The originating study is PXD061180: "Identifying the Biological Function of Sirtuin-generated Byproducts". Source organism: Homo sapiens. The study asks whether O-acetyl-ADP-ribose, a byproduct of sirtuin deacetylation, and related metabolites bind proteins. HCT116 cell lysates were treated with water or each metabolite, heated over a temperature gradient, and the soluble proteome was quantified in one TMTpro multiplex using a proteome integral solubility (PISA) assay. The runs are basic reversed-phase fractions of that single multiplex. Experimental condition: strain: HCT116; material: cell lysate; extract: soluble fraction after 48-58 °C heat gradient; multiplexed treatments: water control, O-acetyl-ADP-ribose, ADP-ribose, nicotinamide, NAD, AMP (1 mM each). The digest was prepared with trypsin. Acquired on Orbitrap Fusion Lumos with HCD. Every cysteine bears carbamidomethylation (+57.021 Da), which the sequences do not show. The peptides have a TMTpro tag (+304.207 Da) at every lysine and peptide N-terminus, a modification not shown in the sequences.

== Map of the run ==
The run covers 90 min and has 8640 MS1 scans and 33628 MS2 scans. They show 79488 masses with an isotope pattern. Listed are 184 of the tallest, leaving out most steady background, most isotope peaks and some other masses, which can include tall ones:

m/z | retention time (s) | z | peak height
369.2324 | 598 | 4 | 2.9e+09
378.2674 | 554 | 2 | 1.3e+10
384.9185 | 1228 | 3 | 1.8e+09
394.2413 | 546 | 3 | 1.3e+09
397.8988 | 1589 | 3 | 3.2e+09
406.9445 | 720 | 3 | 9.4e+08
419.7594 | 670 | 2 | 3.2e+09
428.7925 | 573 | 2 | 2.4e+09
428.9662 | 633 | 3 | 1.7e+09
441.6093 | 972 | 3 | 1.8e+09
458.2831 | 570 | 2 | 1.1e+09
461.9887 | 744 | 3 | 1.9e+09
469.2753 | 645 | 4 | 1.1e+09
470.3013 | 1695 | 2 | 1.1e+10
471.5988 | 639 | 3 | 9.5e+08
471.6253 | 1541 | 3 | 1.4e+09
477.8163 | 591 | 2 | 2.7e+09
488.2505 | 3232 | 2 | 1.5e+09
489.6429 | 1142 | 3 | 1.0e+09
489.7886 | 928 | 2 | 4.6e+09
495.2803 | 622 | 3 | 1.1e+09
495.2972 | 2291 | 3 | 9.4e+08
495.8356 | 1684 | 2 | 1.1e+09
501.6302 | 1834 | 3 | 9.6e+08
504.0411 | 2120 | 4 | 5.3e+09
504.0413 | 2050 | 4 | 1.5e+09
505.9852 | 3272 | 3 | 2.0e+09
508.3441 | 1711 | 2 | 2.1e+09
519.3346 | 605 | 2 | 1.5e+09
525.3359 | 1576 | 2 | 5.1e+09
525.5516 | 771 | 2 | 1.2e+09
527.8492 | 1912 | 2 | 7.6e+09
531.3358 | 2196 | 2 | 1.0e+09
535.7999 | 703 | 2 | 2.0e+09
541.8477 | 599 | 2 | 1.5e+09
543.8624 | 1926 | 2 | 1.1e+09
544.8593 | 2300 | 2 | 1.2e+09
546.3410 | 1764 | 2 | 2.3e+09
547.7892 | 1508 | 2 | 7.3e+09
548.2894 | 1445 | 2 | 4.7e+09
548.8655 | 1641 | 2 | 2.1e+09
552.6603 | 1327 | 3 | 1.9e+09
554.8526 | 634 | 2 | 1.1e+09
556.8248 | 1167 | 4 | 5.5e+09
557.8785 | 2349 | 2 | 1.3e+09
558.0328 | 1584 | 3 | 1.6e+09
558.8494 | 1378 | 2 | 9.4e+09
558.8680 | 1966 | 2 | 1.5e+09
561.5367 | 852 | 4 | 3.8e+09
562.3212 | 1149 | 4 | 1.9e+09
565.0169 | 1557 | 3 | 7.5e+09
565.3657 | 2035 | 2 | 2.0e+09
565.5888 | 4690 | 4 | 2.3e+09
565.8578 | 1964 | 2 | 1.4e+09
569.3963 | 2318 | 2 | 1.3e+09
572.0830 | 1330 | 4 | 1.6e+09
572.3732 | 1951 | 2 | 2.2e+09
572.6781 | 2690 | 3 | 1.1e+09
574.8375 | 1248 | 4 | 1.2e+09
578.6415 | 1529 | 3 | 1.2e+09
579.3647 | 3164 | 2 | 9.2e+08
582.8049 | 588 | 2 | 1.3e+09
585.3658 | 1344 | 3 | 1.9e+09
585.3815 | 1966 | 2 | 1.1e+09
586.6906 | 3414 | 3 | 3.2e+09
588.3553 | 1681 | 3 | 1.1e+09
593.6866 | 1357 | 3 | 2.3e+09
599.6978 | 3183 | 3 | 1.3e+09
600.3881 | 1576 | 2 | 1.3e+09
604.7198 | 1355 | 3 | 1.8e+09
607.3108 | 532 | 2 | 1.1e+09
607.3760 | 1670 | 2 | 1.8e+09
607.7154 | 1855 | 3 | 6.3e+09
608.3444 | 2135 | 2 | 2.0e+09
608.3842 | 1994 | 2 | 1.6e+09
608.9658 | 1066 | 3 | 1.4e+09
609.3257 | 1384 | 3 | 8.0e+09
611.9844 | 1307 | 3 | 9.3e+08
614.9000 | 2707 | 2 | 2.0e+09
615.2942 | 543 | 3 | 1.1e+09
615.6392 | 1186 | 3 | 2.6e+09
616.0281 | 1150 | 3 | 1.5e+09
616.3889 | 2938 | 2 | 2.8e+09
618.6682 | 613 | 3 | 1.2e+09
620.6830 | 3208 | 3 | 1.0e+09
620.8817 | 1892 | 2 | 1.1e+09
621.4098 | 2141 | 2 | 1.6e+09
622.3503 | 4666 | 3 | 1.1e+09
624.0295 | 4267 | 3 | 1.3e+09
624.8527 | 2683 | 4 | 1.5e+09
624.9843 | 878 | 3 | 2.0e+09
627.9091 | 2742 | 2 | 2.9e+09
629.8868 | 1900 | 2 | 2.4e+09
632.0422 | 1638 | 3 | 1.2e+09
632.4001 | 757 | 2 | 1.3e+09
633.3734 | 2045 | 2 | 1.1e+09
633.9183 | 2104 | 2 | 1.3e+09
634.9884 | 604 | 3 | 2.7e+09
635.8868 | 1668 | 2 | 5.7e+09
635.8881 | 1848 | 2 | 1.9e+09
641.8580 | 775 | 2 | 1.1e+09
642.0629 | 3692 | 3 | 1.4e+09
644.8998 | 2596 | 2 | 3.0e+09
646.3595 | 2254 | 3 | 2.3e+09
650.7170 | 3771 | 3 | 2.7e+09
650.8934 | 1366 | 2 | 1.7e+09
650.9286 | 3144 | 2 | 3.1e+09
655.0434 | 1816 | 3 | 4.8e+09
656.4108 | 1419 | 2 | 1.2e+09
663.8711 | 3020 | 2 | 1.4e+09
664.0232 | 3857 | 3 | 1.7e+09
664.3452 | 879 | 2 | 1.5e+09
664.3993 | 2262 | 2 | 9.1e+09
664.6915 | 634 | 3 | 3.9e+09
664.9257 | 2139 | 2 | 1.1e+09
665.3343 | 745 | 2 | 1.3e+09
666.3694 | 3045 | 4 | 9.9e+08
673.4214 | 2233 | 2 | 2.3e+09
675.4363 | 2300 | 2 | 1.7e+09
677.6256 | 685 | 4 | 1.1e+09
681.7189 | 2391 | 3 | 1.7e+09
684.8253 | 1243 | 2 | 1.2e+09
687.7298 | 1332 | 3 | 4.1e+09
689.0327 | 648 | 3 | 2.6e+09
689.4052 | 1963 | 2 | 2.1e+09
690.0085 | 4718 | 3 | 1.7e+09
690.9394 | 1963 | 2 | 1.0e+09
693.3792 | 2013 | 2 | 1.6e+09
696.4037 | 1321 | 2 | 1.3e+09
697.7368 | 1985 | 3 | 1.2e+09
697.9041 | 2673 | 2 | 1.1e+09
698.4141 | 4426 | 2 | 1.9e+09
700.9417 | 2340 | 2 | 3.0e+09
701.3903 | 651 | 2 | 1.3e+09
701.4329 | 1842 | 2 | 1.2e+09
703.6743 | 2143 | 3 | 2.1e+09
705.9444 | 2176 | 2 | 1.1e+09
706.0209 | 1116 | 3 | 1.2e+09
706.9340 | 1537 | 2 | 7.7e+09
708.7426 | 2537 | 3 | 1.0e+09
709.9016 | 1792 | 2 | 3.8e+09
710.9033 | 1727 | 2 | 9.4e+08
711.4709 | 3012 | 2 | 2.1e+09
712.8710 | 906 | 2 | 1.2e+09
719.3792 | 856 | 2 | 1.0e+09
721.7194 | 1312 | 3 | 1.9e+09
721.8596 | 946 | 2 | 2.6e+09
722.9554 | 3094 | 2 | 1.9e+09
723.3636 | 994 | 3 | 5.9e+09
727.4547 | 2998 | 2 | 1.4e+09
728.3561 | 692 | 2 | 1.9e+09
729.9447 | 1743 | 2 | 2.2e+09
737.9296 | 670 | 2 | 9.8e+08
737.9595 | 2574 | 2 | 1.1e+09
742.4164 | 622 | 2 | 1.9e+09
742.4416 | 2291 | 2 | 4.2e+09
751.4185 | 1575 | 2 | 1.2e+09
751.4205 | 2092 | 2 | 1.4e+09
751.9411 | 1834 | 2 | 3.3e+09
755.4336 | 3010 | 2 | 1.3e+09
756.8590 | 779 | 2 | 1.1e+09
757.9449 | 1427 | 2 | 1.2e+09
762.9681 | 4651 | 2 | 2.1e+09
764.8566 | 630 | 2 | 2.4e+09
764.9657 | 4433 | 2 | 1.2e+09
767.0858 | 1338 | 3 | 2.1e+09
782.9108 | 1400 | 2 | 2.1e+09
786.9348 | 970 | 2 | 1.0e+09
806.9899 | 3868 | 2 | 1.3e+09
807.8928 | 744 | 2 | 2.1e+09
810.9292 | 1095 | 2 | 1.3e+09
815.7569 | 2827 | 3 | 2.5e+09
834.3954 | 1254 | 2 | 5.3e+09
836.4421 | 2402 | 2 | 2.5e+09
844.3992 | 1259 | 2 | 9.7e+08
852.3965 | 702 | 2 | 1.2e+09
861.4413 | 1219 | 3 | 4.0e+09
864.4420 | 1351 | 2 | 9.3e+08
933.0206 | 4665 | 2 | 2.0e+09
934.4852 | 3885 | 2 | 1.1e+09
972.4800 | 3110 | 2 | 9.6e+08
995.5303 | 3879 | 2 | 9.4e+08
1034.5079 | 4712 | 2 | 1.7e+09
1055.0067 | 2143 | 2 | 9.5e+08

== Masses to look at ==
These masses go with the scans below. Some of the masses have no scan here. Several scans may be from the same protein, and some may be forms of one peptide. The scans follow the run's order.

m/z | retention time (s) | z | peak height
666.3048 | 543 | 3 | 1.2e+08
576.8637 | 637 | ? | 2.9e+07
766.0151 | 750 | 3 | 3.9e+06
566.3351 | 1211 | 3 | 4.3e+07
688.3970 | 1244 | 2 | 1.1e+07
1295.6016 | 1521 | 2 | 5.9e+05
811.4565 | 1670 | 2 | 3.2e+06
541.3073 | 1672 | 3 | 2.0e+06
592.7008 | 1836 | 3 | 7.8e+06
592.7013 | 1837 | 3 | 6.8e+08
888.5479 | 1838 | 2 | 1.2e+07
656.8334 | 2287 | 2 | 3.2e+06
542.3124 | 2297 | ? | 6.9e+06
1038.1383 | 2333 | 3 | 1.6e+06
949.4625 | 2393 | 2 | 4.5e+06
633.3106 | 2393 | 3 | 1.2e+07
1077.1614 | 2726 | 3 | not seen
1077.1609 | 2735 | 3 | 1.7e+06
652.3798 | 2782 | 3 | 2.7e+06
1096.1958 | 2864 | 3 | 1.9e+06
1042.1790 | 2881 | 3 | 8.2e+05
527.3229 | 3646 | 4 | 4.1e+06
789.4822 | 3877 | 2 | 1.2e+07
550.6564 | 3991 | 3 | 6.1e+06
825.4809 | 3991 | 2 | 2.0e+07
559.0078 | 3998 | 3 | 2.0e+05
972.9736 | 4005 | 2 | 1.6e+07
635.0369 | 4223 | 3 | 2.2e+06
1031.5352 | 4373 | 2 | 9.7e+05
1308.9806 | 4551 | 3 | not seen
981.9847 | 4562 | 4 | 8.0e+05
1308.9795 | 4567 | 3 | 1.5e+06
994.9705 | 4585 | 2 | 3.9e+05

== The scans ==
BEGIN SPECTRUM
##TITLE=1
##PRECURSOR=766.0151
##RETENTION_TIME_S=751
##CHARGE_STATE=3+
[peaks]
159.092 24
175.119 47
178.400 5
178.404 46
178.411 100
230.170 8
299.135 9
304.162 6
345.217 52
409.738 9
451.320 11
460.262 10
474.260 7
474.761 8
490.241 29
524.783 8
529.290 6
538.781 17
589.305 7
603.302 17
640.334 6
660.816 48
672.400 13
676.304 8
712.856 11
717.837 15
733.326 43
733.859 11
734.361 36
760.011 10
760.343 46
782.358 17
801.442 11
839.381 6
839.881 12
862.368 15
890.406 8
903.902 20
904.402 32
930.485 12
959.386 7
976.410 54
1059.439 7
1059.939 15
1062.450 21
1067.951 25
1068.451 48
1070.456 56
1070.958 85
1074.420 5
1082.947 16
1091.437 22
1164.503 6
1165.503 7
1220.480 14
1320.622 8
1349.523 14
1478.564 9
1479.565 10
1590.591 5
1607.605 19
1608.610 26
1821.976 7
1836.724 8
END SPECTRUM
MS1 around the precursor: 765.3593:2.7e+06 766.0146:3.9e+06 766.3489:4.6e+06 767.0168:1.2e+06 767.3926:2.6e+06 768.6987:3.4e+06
Peak labels:
ion	m/z
y1	175.12
y2	304.16
y3	490.24
y5	676.30
y6	733.33
y7	862.37
y8	976.41
y9	1091.44
y10	1220.48
y11	1349.52
y12	1478.56
y13	1607.61
b3++	345.22
b4++	409.74
b5++	474.26
b6++	538.78
b7++	603.30
b8	1320.62
b8++	660.82
b9++	717.84
b10++	782.36
b12++	839.38
b13++	903.90
y8-NH3	959.39
y9-NH3	1074.42
y13-NH3	1590.59
b3-NH3	672.40
b4-NH3	801.44
b5-NH3	930.49
prec-H2O+++	760.01
prec-NH3+++	760.34
Imm-W	159.09
b5++ M+1	474.76
b12++ M+1	839.88
b13++ M+1	904.40
y12 M+1	1479.57
y13 M+1	1608.61
First choice: RLDEEEEDNEGGEWER (0.99)
Source protein: Eukaryotic translation initiation factor 3 subunit C (EIF3C, Q99613)

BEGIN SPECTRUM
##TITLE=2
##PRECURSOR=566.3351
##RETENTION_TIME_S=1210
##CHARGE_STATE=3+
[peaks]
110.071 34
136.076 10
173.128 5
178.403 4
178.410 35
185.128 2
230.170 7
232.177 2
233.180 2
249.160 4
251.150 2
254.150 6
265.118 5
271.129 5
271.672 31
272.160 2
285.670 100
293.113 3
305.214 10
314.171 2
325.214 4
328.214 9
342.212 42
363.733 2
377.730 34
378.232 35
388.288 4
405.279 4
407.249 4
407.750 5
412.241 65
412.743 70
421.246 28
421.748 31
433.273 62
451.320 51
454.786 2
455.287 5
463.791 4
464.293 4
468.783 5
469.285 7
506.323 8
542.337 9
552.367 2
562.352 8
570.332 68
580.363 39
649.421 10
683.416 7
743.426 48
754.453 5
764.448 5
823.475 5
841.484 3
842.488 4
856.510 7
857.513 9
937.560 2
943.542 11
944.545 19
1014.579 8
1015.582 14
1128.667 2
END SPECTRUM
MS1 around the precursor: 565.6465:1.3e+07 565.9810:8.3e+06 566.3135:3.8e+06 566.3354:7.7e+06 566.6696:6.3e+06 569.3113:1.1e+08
Peak labels:
ion	m/z
y1	451.32
y2	580.36
y3	743.43
y4	856.51
y5	943.54
y6	1014.58
b1	433.27
b2	570.33
b2++	285.67
b3	683.42
b3++	342.21
b4	754.45
b4++	377.73
b5	841.48
b5++	421.25
y2-H2O	562.35
b5-H2O	823.48
b5-H2O++	412.24
b6-H2O++	468.78
a1	405.28
a2	542.34
internal LA	185.13
internal HL	251.15
internal LAS-H2O	254.15
internal YE-CO	265.12
internal LAS	272.16
internal YE	293.11
Imm-H	110.07
Imm-Y	136.08
cleaved tag	305.21
b5-H2O++ M+1	412.74
First choice: QHLASIYEK (0.99)
Source protein: COP9 signalosome complex subunit 4 (COPS4, Q9BT78)

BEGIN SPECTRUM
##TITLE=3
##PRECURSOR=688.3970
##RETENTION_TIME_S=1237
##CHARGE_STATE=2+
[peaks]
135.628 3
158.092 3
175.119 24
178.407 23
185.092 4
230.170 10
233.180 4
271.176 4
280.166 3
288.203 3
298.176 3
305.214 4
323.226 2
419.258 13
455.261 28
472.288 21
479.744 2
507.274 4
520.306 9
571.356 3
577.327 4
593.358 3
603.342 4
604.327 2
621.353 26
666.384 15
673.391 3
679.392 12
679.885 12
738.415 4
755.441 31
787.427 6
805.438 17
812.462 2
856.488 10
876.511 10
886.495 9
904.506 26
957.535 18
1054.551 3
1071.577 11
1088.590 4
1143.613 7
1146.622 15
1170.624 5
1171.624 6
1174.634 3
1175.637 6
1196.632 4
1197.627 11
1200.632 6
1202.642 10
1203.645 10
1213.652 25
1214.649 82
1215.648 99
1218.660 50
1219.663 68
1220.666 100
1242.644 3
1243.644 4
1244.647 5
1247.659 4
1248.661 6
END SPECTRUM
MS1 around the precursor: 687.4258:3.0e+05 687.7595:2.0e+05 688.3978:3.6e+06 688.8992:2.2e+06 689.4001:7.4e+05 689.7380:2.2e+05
Peak labels:
ion	m/z
y1	175.12
y2	288.20
y4	472.29
y5	571.36
y7	755.44
y8	856.49
y9	957.54
b1	419.26
b2	520.31
b3	621.35
b5	805.44
b6	904.51
b8	1088.59
y1-NH3	158.09
y2-NH3	271.18
y4-NH3	455.26
y7-NH3	738.42
b3-H2O	603.34
b3-NH3	604.33
b5-H2O	787.43
b6-H2O	886.50
a3	593.36
a6	876.51
prec-H2O++	679.39
prec-NH3++	679.89
internal PSL-H2O	280.17
internal PSL	298.18
cleaved tag	305.21
First choice: NTTPSVPSLR (0.99)
Source protein: Protein VCF1 (VCF1, Q969W3)

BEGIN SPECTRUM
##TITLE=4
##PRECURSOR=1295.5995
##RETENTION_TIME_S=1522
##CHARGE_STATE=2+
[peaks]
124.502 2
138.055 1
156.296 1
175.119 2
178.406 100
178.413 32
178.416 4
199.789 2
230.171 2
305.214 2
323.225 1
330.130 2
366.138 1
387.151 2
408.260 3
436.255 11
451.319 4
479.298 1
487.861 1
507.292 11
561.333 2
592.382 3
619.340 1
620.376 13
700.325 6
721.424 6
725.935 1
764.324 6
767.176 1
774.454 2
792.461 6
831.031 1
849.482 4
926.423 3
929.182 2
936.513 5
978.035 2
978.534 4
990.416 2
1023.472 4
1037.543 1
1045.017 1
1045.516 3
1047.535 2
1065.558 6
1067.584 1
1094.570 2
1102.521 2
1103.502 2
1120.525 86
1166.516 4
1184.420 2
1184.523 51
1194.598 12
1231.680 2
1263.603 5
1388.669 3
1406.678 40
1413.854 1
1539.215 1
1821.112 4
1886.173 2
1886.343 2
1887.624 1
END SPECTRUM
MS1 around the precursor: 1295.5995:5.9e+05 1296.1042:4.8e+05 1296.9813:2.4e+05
Peak labels:
ion	m/z
y1	175.12
y6	764.32
y8	990.42
y10	1184.52
b1	436.26
b2	507.29
b3	620.38
b4	721.42
b5	792.46
b6	849.48
b7	936.51
b8	1065.56
b9	1194.60
b11	1406.68
y6-CH4SO	700.33
y8-CH4SO	926.42
y9-CH4SO	1023.47
y10-CH4SO	1120.53
y10-H2O	1166.52
b5-H2O	774.45
b11-H2O	1388.67
a1	408.26
a2	479.30
a3	592.38
prec-CH4SO++	1263.60
cleaved tag	305.21
First choice: MAITAGSEEPDPPPEPM(ox)SEER (0.98)
Source protein: Hsp70-binding protein 1 (HSPBP1, Q9NZL4)

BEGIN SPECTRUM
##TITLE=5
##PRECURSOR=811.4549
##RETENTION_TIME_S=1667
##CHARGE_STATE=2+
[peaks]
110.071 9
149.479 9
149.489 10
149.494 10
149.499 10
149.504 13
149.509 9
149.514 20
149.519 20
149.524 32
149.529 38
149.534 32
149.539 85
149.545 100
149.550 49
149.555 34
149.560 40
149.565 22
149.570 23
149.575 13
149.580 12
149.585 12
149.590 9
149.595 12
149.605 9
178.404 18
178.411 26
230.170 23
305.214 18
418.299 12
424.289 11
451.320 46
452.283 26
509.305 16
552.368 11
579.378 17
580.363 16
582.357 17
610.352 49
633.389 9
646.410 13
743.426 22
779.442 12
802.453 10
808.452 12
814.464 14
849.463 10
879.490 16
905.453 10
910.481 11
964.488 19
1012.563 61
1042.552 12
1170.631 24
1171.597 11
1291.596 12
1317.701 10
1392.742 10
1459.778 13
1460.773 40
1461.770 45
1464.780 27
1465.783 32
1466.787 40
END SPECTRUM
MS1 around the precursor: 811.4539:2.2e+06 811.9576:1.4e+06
Peak labels:
ion	m/z
y1	451.32
y2	580.36
y3	743.43
y4	814.46
y6	1012.56
y8	1170.63
b1	452.28
b2	509.31
b3	610.35
b5	808.45
b6	879.49
b7	1042.55
b8	1171.60
a1	424.29
a3	582.36
prec-H2O++	802.45
cleaved tag	305.21
First choice: FGTPTAYEK (0.99)
Source protein: Xaa-Pro aminopeptidase 1 (XPNPEP1, Q9NQW7)

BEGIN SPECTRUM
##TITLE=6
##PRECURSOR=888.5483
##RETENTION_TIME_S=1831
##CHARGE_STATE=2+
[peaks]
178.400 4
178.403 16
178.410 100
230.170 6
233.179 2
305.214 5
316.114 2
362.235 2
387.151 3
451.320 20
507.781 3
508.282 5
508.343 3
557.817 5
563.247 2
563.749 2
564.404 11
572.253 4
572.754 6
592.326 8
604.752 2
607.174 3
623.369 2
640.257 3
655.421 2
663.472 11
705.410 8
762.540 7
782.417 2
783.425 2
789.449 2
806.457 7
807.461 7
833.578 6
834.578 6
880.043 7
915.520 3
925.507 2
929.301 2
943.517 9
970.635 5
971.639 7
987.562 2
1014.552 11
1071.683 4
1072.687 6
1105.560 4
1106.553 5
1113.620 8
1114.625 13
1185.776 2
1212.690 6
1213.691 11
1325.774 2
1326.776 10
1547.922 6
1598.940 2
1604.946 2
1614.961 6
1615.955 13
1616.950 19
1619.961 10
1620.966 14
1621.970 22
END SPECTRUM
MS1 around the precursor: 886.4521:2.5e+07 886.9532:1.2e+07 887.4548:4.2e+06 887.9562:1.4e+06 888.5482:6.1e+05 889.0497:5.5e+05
Peak labels:
ion	m/z
y1	451.32
y2	564.40
y3	663.47
y4	762.54
y5	833.58
y6	970.64
y7	1071.68
b1	362.24
b3	592.33
b4	705.41
b5	806.46
b6	943.52
b7	1014.55
b7++	507.78
b8	1113.62
b9	1212.69
b10	1325.77
b6-H2O	925.51
a6	915.52
cleaved tag	305.21
b5 M+1	807.46
y5 M+1	834.58
First choice: GTEITHAVVIK (0.99)
Source protein: Eukaryotic translation initiation factor 3 subunit C (EIF3C, Q99613) (or a close relative)

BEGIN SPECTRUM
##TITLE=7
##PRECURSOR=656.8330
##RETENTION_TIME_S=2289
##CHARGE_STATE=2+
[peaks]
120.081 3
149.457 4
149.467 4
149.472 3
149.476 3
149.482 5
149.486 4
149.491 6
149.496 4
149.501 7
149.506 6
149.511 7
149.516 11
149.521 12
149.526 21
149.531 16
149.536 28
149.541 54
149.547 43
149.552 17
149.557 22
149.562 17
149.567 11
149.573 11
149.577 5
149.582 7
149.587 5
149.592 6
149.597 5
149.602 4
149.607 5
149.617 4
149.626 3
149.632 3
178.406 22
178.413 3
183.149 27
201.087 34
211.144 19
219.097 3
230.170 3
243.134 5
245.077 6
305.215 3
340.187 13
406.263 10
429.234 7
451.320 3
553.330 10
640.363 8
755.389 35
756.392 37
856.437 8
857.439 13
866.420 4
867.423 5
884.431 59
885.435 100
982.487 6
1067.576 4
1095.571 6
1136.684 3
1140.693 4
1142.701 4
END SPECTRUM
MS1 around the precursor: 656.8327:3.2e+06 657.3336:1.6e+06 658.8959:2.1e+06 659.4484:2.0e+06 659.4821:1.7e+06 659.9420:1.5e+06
Peak labels:
ion	m/z
y2	219.10
y4	429.23
b1	406.26
b2	553.33
b3	640.36
b4	755.39
b5	884.43
y2-H2O	201.09
b5-H2O	866.42
a5	856.44
internal EPL	340.19
Imm-F	120.08
cleaved tag	305.22
First choice: TFSDEPLEA (0.99)
Source protein: Xaa-Pro aminopeptidase 1 (XPNPEP1, Q9NQW7)

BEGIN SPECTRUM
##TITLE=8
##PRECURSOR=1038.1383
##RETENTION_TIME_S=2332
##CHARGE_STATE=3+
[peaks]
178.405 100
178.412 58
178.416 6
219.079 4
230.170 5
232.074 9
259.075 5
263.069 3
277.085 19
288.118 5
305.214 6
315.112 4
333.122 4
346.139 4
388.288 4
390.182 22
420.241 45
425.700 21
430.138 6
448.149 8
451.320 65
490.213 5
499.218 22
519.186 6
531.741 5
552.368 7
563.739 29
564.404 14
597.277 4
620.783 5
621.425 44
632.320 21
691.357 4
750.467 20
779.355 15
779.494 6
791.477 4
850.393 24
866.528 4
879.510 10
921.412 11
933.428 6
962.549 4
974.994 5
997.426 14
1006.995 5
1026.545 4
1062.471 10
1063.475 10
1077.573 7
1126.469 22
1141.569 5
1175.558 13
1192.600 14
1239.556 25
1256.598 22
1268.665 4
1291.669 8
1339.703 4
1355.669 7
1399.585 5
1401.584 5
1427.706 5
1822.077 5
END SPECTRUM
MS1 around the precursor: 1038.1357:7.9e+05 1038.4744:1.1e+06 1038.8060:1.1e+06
Peak labels:
ion	m/z
y1	451.32
y2	564.40
y3	621.43
y4	750.47
y5	879.51
y6	1026.55
y7	1141.57
y8	1256.60
y9	1355.67
b1	420.24
b3	632.32
b6	997.43
b7	1126.47
b8	1239.56
b9	1399.59
y6-CH4SO	962.55
y7-CH4SO	1077.57
y8-CH4SO	1192.60
y9-CH4SO	1291.67
internal ATD	288.12
internal CAT-H2O	315.11
internal CAT	333.12
internal CATD	448.15
cleaved tag	305.21
First choice: DPDMAM(diox)EICATDAVDDM(ox)EEGLK (0.45) or DPDM(diox)AMEICATDAVDDM(ox)EEGLK (0.40)
The site of the modification is ambiguous.
Source protein: Pre-rRNA-processing protein TSR1 homolog (TSR1, Q2NL82)

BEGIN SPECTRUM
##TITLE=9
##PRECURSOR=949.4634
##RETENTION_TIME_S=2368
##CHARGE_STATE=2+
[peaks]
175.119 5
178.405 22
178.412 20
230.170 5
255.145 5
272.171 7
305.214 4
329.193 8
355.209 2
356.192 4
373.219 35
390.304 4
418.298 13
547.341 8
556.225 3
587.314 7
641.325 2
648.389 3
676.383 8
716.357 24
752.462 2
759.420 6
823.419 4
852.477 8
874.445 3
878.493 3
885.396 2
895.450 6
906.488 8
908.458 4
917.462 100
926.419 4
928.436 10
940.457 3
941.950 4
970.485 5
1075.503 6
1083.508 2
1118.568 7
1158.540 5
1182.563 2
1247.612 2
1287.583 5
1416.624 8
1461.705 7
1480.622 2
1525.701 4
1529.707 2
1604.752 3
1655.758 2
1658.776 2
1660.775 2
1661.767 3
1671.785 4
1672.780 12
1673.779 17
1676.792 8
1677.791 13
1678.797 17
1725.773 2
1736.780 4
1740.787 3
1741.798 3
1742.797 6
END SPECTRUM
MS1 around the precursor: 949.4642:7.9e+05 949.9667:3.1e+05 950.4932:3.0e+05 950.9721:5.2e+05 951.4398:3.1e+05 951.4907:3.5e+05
Peak labels:
ion	m/z
y1	175.12
y2	272.17
y3	373.22
y5	587.31
y6	716.36
y8	928.44
y9	1075.50
y12	1480.62
b1	418.30
b2	547.34
b3	676.38
b4	823.42
b5	970.49
b7	1182.56
b10	1525.70
y2-NH3	255.15
y3-H2O	355.21
y3-NH3	356.19
y10-CH4SO	1158.54
y11-CH4SO	1287.58
y12-CH4SO	1416.62
b4-CH4SO	759.42
b5-CH4SO	906.49
b7-CH4SO	1118.57
b8-CH4SO	1247.61
b10-CH4SO	1461.71
a1	390.30
a3	648.39
prec-CH4SO++	917.46
prec-H2O++	940.46
internal PDEVD	556.23
cleaved tag	305.21
First choice: LEEM(ox)FPDEVDTPR (0.99)
Source protein: Pre-rRNA-processing protein TSR1 homolog (TSR1, Q2NL82)

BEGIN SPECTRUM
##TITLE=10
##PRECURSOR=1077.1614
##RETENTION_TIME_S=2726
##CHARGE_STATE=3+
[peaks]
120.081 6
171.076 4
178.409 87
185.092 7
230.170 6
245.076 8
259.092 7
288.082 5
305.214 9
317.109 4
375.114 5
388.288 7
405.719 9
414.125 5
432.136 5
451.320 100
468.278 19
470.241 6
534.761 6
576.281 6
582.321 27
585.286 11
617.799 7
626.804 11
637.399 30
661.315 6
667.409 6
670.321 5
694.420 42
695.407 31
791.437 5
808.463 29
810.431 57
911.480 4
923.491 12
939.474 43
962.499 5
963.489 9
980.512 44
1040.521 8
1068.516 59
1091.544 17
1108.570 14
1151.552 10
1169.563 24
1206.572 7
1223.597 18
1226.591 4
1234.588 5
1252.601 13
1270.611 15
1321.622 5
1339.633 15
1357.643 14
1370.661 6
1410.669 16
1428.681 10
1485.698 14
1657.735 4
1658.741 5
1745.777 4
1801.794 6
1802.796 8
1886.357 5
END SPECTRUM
Peak labels:
ion	m/z
y1	451.32
y2	637.40
y3	694.42
y4	808.46
y5	923.49
y6	980.51
y7	1108.57
y8	1223.60
y9	1370.66
y12	1657.74
y14	1801.79
b1	468.28
b2	582.32
b3	695.41
b4	810.43
b5	939.47
b6	1068.52
b7	1169.56
b8	1270.61
b9	1357.64
b10	1428.68
b11	1485.70
y4-NH3	791.44
y6-H2O	962.50
y6-NH3	963.49
y7-NH3	1091.54
y8-NH3	1206.57
b7-H2O	1151.55
b8-H2O	1252.60
b9-H2O	1339.63
b10-H2O	1410.67
a3	667.41
a5	911.48
a6	1040.52
internal DE	245.08
internal EE	259.09
internal GDD	288.08
internal GSGD	317.11
internal SGDD	375.11
Imm-F	120.08
cleaved tag	305.21
y12 M+1	1658.74
y14 M+1	1802.80
First choice: YNLDEETTSAGSGDDFDQGDNGWK (0.99)
Source protein: Transmembrane 9 superfamily member 1 (TM9SF1, O15321)

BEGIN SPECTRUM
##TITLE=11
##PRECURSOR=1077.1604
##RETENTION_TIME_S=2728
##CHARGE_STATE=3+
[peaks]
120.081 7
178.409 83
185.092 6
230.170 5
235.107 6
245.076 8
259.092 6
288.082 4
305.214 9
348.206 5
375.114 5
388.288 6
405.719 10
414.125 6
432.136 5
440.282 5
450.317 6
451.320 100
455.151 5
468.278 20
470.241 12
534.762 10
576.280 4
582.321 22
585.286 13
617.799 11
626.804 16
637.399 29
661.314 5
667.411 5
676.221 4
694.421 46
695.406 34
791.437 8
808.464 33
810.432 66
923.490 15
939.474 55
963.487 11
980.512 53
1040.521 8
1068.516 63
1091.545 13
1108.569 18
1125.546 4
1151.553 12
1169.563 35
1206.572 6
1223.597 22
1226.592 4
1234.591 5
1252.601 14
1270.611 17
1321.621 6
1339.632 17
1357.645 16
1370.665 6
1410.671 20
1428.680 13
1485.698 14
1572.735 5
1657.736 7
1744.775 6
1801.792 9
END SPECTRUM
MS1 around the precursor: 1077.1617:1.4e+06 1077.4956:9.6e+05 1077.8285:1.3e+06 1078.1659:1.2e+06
Same precursor as scan 10 and at about the same time. Recurring here: scan 10's y4, y5, y6, y7, y8, y9, y12 and y14.
Peak labels:
ion	m/z
y1	451.32
y2	637.40
y3	694.42
y4	808.46
y5	923.49
y6	980.51
y7	1108.57
y8	1223.60
y9	1370.67
y12	1657.74
y14	1801.79
b1	468.28
b2	582.32
b3	695.41
b4	810.43
b5	939.47
b6	1068.52
b7	1169.56
b8	1270.61
b9	1357.65
b10	1428.68
b11	1485.70
b12	1572.74
b14	1744.78
y4-NH3	791.44
y6-NH3	963.49
y7-NH3	1091.55
y8-NH3	1206.57
b7-H2O	1151.55
b8-H2O	1252.60
b9-H2O	1339.63
b10-H2O	1410.67
a1	440.28
a3	667.41
a6	1040.52
internal DE	245.08
internal EE	259.09
internal GDD	288.08
internal SGDD	375.11
Imm-F	120.08
cleaved tag	305.21
First choice: YNLDEETTSAGSGDDFDQGDNGWK (0.99)
Source protein: Transmembrane 9 superfamily member 1 (TM9SF1, O15321)

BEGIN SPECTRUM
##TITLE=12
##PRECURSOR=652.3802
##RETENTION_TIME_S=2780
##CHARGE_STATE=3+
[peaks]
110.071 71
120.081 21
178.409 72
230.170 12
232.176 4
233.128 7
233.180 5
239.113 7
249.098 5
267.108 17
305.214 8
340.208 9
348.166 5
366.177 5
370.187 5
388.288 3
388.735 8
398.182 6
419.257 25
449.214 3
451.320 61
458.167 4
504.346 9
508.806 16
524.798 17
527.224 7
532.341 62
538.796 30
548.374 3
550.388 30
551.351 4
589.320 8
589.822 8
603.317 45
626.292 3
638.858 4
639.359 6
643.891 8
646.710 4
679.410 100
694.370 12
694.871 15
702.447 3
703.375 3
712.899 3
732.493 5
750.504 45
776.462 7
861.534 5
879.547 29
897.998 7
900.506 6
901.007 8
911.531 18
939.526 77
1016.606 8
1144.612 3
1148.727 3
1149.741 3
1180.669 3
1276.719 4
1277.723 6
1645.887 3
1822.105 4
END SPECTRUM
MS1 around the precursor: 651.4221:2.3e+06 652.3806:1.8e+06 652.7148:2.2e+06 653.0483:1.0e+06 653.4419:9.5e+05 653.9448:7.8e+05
Peak labels:
ion	m/z
y1	451.32
y2	550.39
y4	750.50
y5	879.55
y6	1016.61
y6++	508.81
y8	1276.72
y8++	638.86
b1	419.26
b2	532.34
b3	679.41
b4	776.46
b5	939.53
b6++	538.80
b7++	603.32
b9++	703.38
y4-H2O	732.49
y5-H2O	861.53
b9-H2O++	694.37
a2	504.35
a5	911.53
prec-NH3+++	646.71
internal HE-CO	239.11
internal HE-H2O	249.10
internal HE	267.11
internal HEV-H2O	348.17
internal HEV	366.18
internal PYH	398.18
internal PYHE	527.22
internal PYHEV	626.29
Imm-H	110.07
Imm-F	120.08
cleaved tag	305.21
b9-H2O++ M+1	694.87
y8 M+1	1277.72
First choice: NIFPYHEVTVK (0.99)
Source protein: Glycogen debranching enzyme (AGL, P35573)

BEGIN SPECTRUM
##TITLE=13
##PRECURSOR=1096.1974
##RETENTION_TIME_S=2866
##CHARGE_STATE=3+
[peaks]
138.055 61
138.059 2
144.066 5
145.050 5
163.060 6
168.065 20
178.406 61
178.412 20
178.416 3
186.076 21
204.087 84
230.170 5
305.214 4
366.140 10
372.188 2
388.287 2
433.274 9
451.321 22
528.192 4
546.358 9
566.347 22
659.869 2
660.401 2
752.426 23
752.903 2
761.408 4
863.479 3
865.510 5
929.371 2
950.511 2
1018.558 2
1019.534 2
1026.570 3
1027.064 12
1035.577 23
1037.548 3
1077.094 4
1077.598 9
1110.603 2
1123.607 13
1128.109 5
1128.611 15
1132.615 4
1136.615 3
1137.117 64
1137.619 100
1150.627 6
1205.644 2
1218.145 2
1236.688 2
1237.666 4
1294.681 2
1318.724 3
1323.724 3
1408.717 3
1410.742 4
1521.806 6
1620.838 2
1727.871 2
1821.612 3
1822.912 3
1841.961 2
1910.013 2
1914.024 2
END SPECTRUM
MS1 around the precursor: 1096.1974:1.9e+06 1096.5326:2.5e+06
Peak labels:
ion	m/z
y1	451.32
y2	566.35
y3	752.43
y4	865.51
y7	1123.61
y8	1236.69
y9	1323.72
b1	433.27
b2	546.36
b3	660.40
b9	1205.64
b10	1318.72
y6-H2O	1018.56
ox HexNAc fragment	138.06
ox HexNAc fragment	144.07
ox HexNAc-2H2O	168.07
ox HexNAc-H2O	186.08
ox HexNAc	204.09
ox HexHexNAc	366.14
ox Hex2HexNAc	528.19
Y0++	1035.58
Y1++	1137.12
internal ISGN	372.19
cleaved tag	305.21
Y1++ M+1	1137.62
First choice: QIN(HexNAc2Hex5)SSISGNLWDK (0.90)
Source protein: Di-N-acetylchitobiase (CTBS, Q01459)

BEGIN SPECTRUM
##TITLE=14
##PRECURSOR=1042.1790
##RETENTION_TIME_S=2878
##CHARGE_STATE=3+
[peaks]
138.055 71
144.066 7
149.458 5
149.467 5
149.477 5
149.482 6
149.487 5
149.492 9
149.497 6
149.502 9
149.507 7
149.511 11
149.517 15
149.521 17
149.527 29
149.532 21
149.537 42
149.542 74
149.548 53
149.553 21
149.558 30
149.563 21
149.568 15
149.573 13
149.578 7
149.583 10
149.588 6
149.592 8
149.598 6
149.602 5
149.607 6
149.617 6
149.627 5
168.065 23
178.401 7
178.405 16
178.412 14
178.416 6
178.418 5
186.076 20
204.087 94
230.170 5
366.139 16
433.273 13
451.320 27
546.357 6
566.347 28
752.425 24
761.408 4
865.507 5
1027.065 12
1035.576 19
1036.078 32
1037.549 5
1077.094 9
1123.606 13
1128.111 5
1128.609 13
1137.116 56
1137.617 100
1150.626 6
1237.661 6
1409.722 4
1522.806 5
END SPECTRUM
Peak labels:
ion	m/z
y1	451.32
y2	566.35
y3	752.43
y4	865.51
y7	1123.61
b1	433.27
b2	546.36
ox HexNAc fragment	138.06
ox HexNAc fragment	144.07
ox HexNAc-2H2O	168.07
ox HexNAc-H2O	186.08
ox HexNAc	204.09
ox HexHexNAc	366.14
Y0++	1035.58
Y1++	1137.12
Y0++ M+1	1036.08
Y1++ M+1	1137.62
First choice: QIN(HexNAc2Hex4)SSISGNLWDK (0.90)
Source protein: Di-N-acetylchitobiase (CTBS, Q01459)

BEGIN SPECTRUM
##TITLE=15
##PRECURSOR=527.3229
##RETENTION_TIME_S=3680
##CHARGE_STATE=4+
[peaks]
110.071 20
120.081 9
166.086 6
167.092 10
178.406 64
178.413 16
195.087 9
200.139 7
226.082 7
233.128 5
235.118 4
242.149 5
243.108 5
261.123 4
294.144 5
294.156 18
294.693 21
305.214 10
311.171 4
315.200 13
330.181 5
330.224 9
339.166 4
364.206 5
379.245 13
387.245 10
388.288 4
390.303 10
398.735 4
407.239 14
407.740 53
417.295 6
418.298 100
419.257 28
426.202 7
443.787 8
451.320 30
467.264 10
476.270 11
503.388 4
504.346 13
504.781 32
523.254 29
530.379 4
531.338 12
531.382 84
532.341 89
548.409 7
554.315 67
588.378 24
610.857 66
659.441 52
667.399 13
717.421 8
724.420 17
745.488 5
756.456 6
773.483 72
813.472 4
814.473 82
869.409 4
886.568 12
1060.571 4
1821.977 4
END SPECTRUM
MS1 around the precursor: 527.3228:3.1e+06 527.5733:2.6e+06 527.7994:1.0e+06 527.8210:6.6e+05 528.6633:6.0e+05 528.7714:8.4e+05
Peak labels:
ion	m/z
y1	451.32
y2	588.38
y2++	294.69
y3	717.42
y4	814.47
y4++	407.74
y5++	476.27
y6++	504.78
y7++	554.32
y8++	610.86
y9++	667.40
y10++	724.42
b1	418.30
b2	531.38
b3	659.44
b4	773.48
b5	886.57
y4-H2O++	398.74
y5-H2O++	467.26
b4-NH3	756.46
a1	390.30
a2	503.39
a4	745.49
internal GH-CO	167.09
internal GH	195.09
internal HP	235.12
internal LQ	242.15
internal QN	243.11
internal VGH	294.16
internal LVGH	407.24
Imm-H	110.07
cleaved tag	305.21
First choice: LLQNLLVGHPEHK (0.99)
Source protein: Hsp70-binding protein 1 (HSPBP1, Q9NZL4)

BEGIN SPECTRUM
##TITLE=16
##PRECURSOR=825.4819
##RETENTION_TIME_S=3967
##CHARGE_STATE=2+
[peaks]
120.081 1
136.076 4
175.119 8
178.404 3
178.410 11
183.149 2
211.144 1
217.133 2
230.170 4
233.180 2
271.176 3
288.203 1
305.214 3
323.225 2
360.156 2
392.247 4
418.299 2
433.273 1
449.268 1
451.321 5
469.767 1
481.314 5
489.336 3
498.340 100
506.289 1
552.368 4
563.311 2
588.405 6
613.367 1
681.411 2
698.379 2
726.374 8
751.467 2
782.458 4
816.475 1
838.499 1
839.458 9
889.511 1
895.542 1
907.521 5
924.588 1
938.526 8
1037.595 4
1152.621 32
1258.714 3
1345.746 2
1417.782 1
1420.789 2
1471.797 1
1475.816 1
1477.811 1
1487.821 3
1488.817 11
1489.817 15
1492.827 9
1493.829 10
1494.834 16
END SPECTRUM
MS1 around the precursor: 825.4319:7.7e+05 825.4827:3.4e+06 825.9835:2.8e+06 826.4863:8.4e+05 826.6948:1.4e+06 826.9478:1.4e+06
Peak labels:
ion	m/z
y1	175.12
y2	288.20
y4	498.34
y5	613.37
y8	924.59
y12	1258.71
b1	392.25
b2	449.27
b3	506.29
b4	563.31
b5	726.37
b6	839.46
b7	938.53
b8	1037.60
b9	1152.62
y2-NH3	271.18
y4-NH3	481.31
a5	698.38
prec-H2O++	816.48
internal PI-CO	183.15
internal PI	211.14
Imm-Y	136.08
cleaved tag	305.21
First choice: SGGGYIVVDPILR (0.99)
Source protein: Glycogen debranching enzyme (AGL, P35573)

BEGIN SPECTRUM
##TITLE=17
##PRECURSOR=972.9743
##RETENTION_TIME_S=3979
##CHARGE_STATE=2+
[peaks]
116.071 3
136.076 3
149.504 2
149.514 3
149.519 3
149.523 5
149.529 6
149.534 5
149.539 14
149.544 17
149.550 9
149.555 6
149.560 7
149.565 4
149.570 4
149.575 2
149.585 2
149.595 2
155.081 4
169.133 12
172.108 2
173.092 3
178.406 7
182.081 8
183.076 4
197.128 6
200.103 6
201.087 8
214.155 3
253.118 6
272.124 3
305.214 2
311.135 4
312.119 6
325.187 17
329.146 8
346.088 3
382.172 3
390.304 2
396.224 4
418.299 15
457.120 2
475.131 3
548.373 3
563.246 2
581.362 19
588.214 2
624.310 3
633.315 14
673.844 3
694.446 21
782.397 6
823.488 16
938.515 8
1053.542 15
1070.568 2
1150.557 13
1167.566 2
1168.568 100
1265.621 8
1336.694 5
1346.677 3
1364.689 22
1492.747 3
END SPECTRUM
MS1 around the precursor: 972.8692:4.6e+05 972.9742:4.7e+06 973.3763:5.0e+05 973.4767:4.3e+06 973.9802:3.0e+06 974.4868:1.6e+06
Peak labels:
ion	m/z
y1	182.08
y2	253.12
b1	418.30
b2	581.36
b3	694.45
b4	823.49
b5	938.52
b6	1053.54
b7	1168.57
b8	1265.62
b9	1364.69
b10	1492.75
y5-H2O	563.25
b7-H2O	1150.56
b9-H2O	1346.68
a1	390.30
a9	1336.69
internal PV-CO	169.13
internal QA-CO	172.11
internal AE-CO	173.09
internal AE-H2O	183.08
internal PV	197.13
internal QA	200.10
internal AE	201.09
internal AEA	272.12
internal QAE-H2O	311.14
internal PVQ	325.19
internal QAE	329.15
internal DDD	346.09
internal PVQA	396.22
internal EDDD	475.13
Imm-Y	136.08
cleaved tag	305.21
First choice: LYLEDDDPVQAEAY (0.99)
Source protein: COP9 signalosome complex subunit 4 (COPS4, Q9BT78)

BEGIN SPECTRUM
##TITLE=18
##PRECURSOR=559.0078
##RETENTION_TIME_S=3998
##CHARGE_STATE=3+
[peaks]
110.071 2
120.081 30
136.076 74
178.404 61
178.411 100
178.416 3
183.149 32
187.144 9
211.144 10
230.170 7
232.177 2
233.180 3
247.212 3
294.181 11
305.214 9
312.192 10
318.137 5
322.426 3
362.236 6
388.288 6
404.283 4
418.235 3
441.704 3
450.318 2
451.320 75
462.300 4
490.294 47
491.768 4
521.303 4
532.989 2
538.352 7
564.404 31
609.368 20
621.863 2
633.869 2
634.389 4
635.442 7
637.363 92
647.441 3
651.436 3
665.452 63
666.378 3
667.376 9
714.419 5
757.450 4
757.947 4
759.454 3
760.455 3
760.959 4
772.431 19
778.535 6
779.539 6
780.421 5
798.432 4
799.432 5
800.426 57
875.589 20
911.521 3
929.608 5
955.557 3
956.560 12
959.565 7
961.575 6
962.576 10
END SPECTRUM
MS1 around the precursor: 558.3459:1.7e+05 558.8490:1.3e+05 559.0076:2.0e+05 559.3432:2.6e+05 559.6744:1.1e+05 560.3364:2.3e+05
Peak labels:
ion	m/z
y1	451.32
y2	564.40
y3	665.45
y4	778.54
y5	875.59
b1	362.24
b2	490.29
b3	637.36
b4	800.43
y3-H2O	647.44
a2	462.30
a3	609.37
a4	772.43
internal PI-CO	183.15
internal PI	211.14
internal PIT-H2O	294.18
internal PIT	312.19
Imm-F	120.08
Imm-Y	136.08
cleaved tag	305.21
y4 M+1	779.54
First choice: GQFYPITLK (0.99)
Source protein: Grainyhead-like protein 1 homolog (GRHL1, Q9NZI5)

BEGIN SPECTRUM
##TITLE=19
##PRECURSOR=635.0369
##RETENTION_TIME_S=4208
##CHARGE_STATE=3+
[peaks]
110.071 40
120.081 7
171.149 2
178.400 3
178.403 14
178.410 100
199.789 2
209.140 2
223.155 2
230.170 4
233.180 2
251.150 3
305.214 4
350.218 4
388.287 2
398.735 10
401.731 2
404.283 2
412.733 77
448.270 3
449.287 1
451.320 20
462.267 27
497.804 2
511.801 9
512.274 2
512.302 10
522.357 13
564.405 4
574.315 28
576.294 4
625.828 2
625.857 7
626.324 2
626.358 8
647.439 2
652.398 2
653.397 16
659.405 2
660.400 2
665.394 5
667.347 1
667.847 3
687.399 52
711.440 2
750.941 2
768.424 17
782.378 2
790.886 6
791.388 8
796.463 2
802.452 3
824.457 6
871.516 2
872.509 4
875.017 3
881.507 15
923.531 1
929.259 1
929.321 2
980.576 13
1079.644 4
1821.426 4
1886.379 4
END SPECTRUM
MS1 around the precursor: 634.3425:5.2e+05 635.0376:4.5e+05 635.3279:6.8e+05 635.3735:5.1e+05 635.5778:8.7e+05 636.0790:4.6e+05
Peak labels:
ion	m/z
y1	451.32
y2	522.36
y3	653.40
y4	768.42
y5	881.51
y6	980.58
y7	1079.64
y9++	665.39
b3	574.32
b4	687.40
b5	824.46
b5++	412.73
b6	923.53
b6++	462.27
b7++	511.80
b9++	625.86
a4	659.41
a5	796.46
internal LH-CO	223.16
internal LH	251.15
internal LHV	350.22
internal LHVV	449.29
Imm-H	110.07
cleaved tag	305.21
b7++ M+1	512.30
b9++ M+1	626.36
First choice: PGDLHVVLDMAK (0.99)
Source protein: Pre-rRNA-processing protein TSR1 homolog (TSR1, Q2NL82)

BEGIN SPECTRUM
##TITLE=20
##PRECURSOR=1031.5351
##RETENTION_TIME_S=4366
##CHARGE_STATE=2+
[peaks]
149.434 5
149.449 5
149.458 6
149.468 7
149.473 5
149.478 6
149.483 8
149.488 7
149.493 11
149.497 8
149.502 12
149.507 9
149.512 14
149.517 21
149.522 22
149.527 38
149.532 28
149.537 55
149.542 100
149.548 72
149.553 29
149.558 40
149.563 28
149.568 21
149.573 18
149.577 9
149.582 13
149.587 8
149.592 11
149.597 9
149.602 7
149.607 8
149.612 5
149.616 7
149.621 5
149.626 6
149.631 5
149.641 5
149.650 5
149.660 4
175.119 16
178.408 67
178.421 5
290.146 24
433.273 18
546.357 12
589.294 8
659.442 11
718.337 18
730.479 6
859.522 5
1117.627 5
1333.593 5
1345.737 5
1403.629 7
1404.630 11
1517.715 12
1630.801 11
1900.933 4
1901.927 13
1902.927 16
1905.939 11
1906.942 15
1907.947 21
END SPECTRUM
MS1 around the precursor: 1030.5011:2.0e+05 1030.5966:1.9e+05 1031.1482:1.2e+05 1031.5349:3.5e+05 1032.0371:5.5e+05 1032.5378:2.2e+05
Peak labels:
ion	m/z
y1	175.12
y2	290.15
y5	589.29
y6	718.34
y12	1403.63
b1	433.27
b2	546.36
b3	659.44
b4	730.48
b5	859.52
y12 M+1	1404.63
First choice: QLLAEQELDELADDR (0.90)
Source protein: Isoform C of Syntaxin-16 (STX16, O14662-3)

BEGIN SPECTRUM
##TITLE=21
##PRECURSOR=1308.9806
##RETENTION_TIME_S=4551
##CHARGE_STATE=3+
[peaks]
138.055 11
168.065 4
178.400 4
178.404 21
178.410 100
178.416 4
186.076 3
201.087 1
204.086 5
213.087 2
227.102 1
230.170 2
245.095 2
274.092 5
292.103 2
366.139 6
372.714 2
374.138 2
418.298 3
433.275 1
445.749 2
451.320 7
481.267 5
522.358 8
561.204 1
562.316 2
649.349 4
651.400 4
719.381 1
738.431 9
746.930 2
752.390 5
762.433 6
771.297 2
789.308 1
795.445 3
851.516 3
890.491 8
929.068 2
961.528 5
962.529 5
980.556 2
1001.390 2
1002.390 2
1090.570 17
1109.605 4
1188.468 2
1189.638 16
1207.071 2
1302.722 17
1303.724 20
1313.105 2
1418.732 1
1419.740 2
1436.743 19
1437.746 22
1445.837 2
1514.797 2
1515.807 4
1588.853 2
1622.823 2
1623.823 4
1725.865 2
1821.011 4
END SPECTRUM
Peak labels:
ion	m/z
y1	451.32
y2	522.36
y3	651.40
y4	738.43
y5	851.52
y6	980.56
y7	1109.61
y10	1436.74
y11	1622.82
b1	433.28
b2	562.32
b3	649.35
b4	762.43
b5	890.49
b6	961.53
b7	1090.57
b8	1189.64
b9	1302.72
b11	1514.80
y10-H2O	1418.73
internal PM(ox)E	374.14
b6 M+1	962.53
b9 M+1	1303.72
y10-H2O M+1	1419.74
y10 M+1	1437.75
b11 M+1	1515.81
First choice: QESLQAEVIPDPM(ox)EGEQTWPTEEELSEAK (0.99)
Source protein: Pre-rRNA-processing protein TSR1 homolog (TSR1, Q2NL82)

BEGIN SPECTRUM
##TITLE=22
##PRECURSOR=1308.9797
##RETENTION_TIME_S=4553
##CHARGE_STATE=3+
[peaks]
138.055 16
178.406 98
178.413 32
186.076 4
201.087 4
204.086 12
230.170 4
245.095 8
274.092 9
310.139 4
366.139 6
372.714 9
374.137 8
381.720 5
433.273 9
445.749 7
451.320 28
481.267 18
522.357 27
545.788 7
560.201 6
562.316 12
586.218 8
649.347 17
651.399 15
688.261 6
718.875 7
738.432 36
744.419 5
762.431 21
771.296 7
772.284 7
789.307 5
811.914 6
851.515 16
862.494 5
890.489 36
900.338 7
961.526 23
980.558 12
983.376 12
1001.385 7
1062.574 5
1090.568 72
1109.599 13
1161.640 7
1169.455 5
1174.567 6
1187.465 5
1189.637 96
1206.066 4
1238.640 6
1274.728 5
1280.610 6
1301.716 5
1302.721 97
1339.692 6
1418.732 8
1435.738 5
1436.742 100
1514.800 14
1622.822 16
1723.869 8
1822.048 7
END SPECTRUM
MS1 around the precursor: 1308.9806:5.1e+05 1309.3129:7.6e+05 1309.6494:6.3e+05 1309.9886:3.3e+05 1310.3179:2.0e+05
Same precursor as scan 21 and at about the same time. The peaks in common include scan 21's y2, y3, y4, y5, y6, y7, y10 and y11.
Peak labels:
ion	m/z
y1	451.32
y2	522.36
y3	651.40
y4	738.43
y5	851.52
y6	980.56
y7	1109.60
y8	1238.64
y9	1339.69
y10	1436.74
y10++	718.88
y11	1622.82
y11++	811.91
y12	1723.87
y18++	1206.07
b1	433.27
b2	562.32
b3	649.35
b4	762.43
b5	890.49
b6	961.53
b7	1090.57
b8	1189.64
b9	1302.72
b11	1514.80
y10-H2O	1418.73
b4-H2O	744.42
a5	862.49
a7	1062.57
a8	1161.64
a9	1274.73
internal AE	201.09
internal PM(ox)	245.10
internal PDP	310.14
internal PM(ox)E	374.14
internal PM(ox)EGE	560.20
internal PDPM(ox)E	586.22
internal PM(ox)EGEQ	688.26
First choice: QESLQAEVIPDPM(ox)EGEQTWPTEEELSEAK (0.99)
Source protein: Pre-rRNA-processing protein TSR1 homolog (TSR1, Q2NL82)

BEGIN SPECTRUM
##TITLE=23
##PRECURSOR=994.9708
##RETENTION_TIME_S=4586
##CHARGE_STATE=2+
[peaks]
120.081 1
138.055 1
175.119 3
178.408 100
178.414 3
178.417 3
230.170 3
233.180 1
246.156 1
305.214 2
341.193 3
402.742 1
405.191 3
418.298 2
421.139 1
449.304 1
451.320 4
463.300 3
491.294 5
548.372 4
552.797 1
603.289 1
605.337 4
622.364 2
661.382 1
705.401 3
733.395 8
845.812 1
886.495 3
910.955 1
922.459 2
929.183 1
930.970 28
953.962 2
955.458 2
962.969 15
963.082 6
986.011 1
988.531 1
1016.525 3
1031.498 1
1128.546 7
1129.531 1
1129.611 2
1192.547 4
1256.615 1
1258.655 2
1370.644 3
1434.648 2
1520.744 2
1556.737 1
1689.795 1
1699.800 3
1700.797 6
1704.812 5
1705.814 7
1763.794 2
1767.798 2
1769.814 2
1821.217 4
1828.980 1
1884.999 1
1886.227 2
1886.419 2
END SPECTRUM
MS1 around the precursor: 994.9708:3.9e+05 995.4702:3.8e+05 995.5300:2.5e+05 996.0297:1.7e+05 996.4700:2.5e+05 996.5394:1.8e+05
Peak labels:
ion	m/z
y1	175.12
b1	491.29
b2	605.34
b3	733.40
b5	1016.53
b6	1129.61
b7	1258.66
b9	1520.74
y3-CH4SO	405.19
y9-CH4SO	1192.55
y11-CH4SO	1434.65
a1	463.30
a3	705.40
a5	988.53
prec-CH4SO++	962.97
Imm-F	120.08
cleaved tag	305.21
First choice: WNQPWLEFDM(ox)M(ox)R (0.90)
Source protein: Large ribosomal subunit protein bL19m (MRPL19, P49406)

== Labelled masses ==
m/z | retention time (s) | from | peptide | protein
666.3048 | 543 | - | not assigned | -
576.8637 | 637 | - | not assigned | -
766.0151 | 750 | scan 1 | RLDEEEEDNEGGEWER | EIF3C
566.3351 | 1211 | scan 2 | QHLASIYEK | COPS4
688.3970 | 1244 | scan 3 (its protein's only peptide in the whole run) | NTTPSVPSLR | VCF1 (rests on one peptide)
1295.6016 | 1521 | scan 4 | MAITAGSEEPDPPPEPM(ox)SEER | HSPBP1
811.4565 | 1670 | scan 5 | FGTPTAYEK | XPNPEP1
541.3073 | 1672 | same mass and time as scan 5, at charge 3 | FGTPTAYEK | XPNPEP1
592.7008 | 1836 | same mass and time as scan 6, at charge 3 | GTEITHAVVIK | EIF3C (or a close relative)
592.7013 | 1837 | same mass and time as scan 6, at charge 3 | GTEITHAVVIK | EIF3C (or a close relative)
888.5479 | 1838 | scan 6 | GTEITHAVVIK | EIF3C (or a close relative)
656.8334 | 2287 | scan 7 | TFSDEPLEA | XPNPEP1
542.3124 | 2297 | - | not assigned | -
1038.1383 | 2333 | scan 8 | DPDMAM(diox)EICATDAVDDM(ox)EEGLK (site uncertain) | TSR1
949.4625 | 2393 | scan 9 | LEEM(ox)FPDEVDTPR | TSR1
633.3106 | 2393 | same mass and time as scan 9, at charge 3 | LEEM(ox)FPDEVDTPR | TSR1
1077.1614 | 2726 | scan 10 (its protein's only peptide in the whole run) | YNLDEETTSAGSGDDFDQGDNGWK | TM9SF1 (rests on one peptide)
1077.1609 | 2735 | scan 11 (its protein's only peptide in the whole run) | YNLDEETTSAGSGDDFDQGDNGWK | TM9SF1 (rests on one peptide)
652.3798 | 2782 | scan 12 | NIFPYHEVTVK | AGL
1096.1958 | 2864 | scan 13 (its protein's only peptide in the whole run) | QIN(HexNAc2Hex5)SSISGNLWDK | CTBS (rests on one peptide)
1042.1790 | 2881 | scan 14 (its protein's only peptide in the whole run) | QIN(HexNAc2Hex4)SSISGNLWDK | CTBS (rests on one peptide)
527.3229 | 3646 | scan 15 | LLQNLLVGHPEHK | HSPBP1
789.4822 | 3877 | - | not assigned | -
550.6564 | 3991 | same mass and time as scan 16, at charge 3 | SGGGYIVVDPILR | AGL
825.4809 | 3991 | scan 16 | SGGGYIVVDPILR | AGL
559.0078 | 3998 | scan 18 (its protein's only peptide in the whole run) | GQFYPITLK | GRHL1 (rests on one peptide)
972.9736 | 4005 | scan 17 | LYLEDDDPVQAEAY | COPS4
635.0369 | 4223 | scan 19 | PGDLHVVLDMAK | TSR1
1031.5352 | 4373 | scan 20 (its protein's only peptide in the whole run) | QLLAEQELDELADDR | STX16 (rests on one peptide)
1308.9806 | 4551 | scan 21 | QESLQAEVIPDPM(ox)EGEQTWPTEEELSEAK | TSR1
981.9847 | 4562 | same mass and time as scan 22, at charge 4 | QESLQAEVIPDPM(ox)EGEQTWPTEEELSEAK | TSR1
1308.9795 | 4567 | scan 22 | QESLQAEVIPDPM(ox)EGEQTWPTEEELSEAK | TSR1
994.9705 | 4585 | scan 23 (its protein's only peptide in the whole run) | WNQPWLEFDM(ox)M(ox)R | MRPL19 (rests on one peptide)

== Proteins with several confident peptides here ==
- Scans 1 and 6: 2 peptides of Eukaryotic translation initiation factor 3 subunit C (EIF3C, Q99613). These scans cover residues 288-303 and 321-331 of its 913 residues. 1 of the peptides could also come from a close relative.
- Scans 2 and 17: 2 peptides of COP9 signalosome complex subunit 4 (COPS4, Q9BT78). These scans cover residues 108-116 and 154-167 of its 406 residues.
- Scans 4 and 15: 2 peptides of Hsp70-binding protein 1 (HSPBP1, Q9NZL4). These scans cover residues 51-71 and 253-265 of its 359 residues.
- Scans 5 and 7: 2 peptides of Xaa-Pro aminopeptidase 1 (XPNPEP1, Q9NQW7). These scans cover residues 433-441 and 508-516 of its 623 residues.
- Scans 8, 9, 19, 21 and 22: 4 peptides of Pre-rRNA-processing protein TSR1 homolog (TSR1, Q2NL82). These scans cover residues 140-151, 321-342, 352-380 and 480-492 of its 804 residues.
- Scans 12 and 16: 2 peptides of Glycogen debranching enzyme (AGL, P35573). These scans cover residues 102-114 and 1304-1314 of its 1532 residues.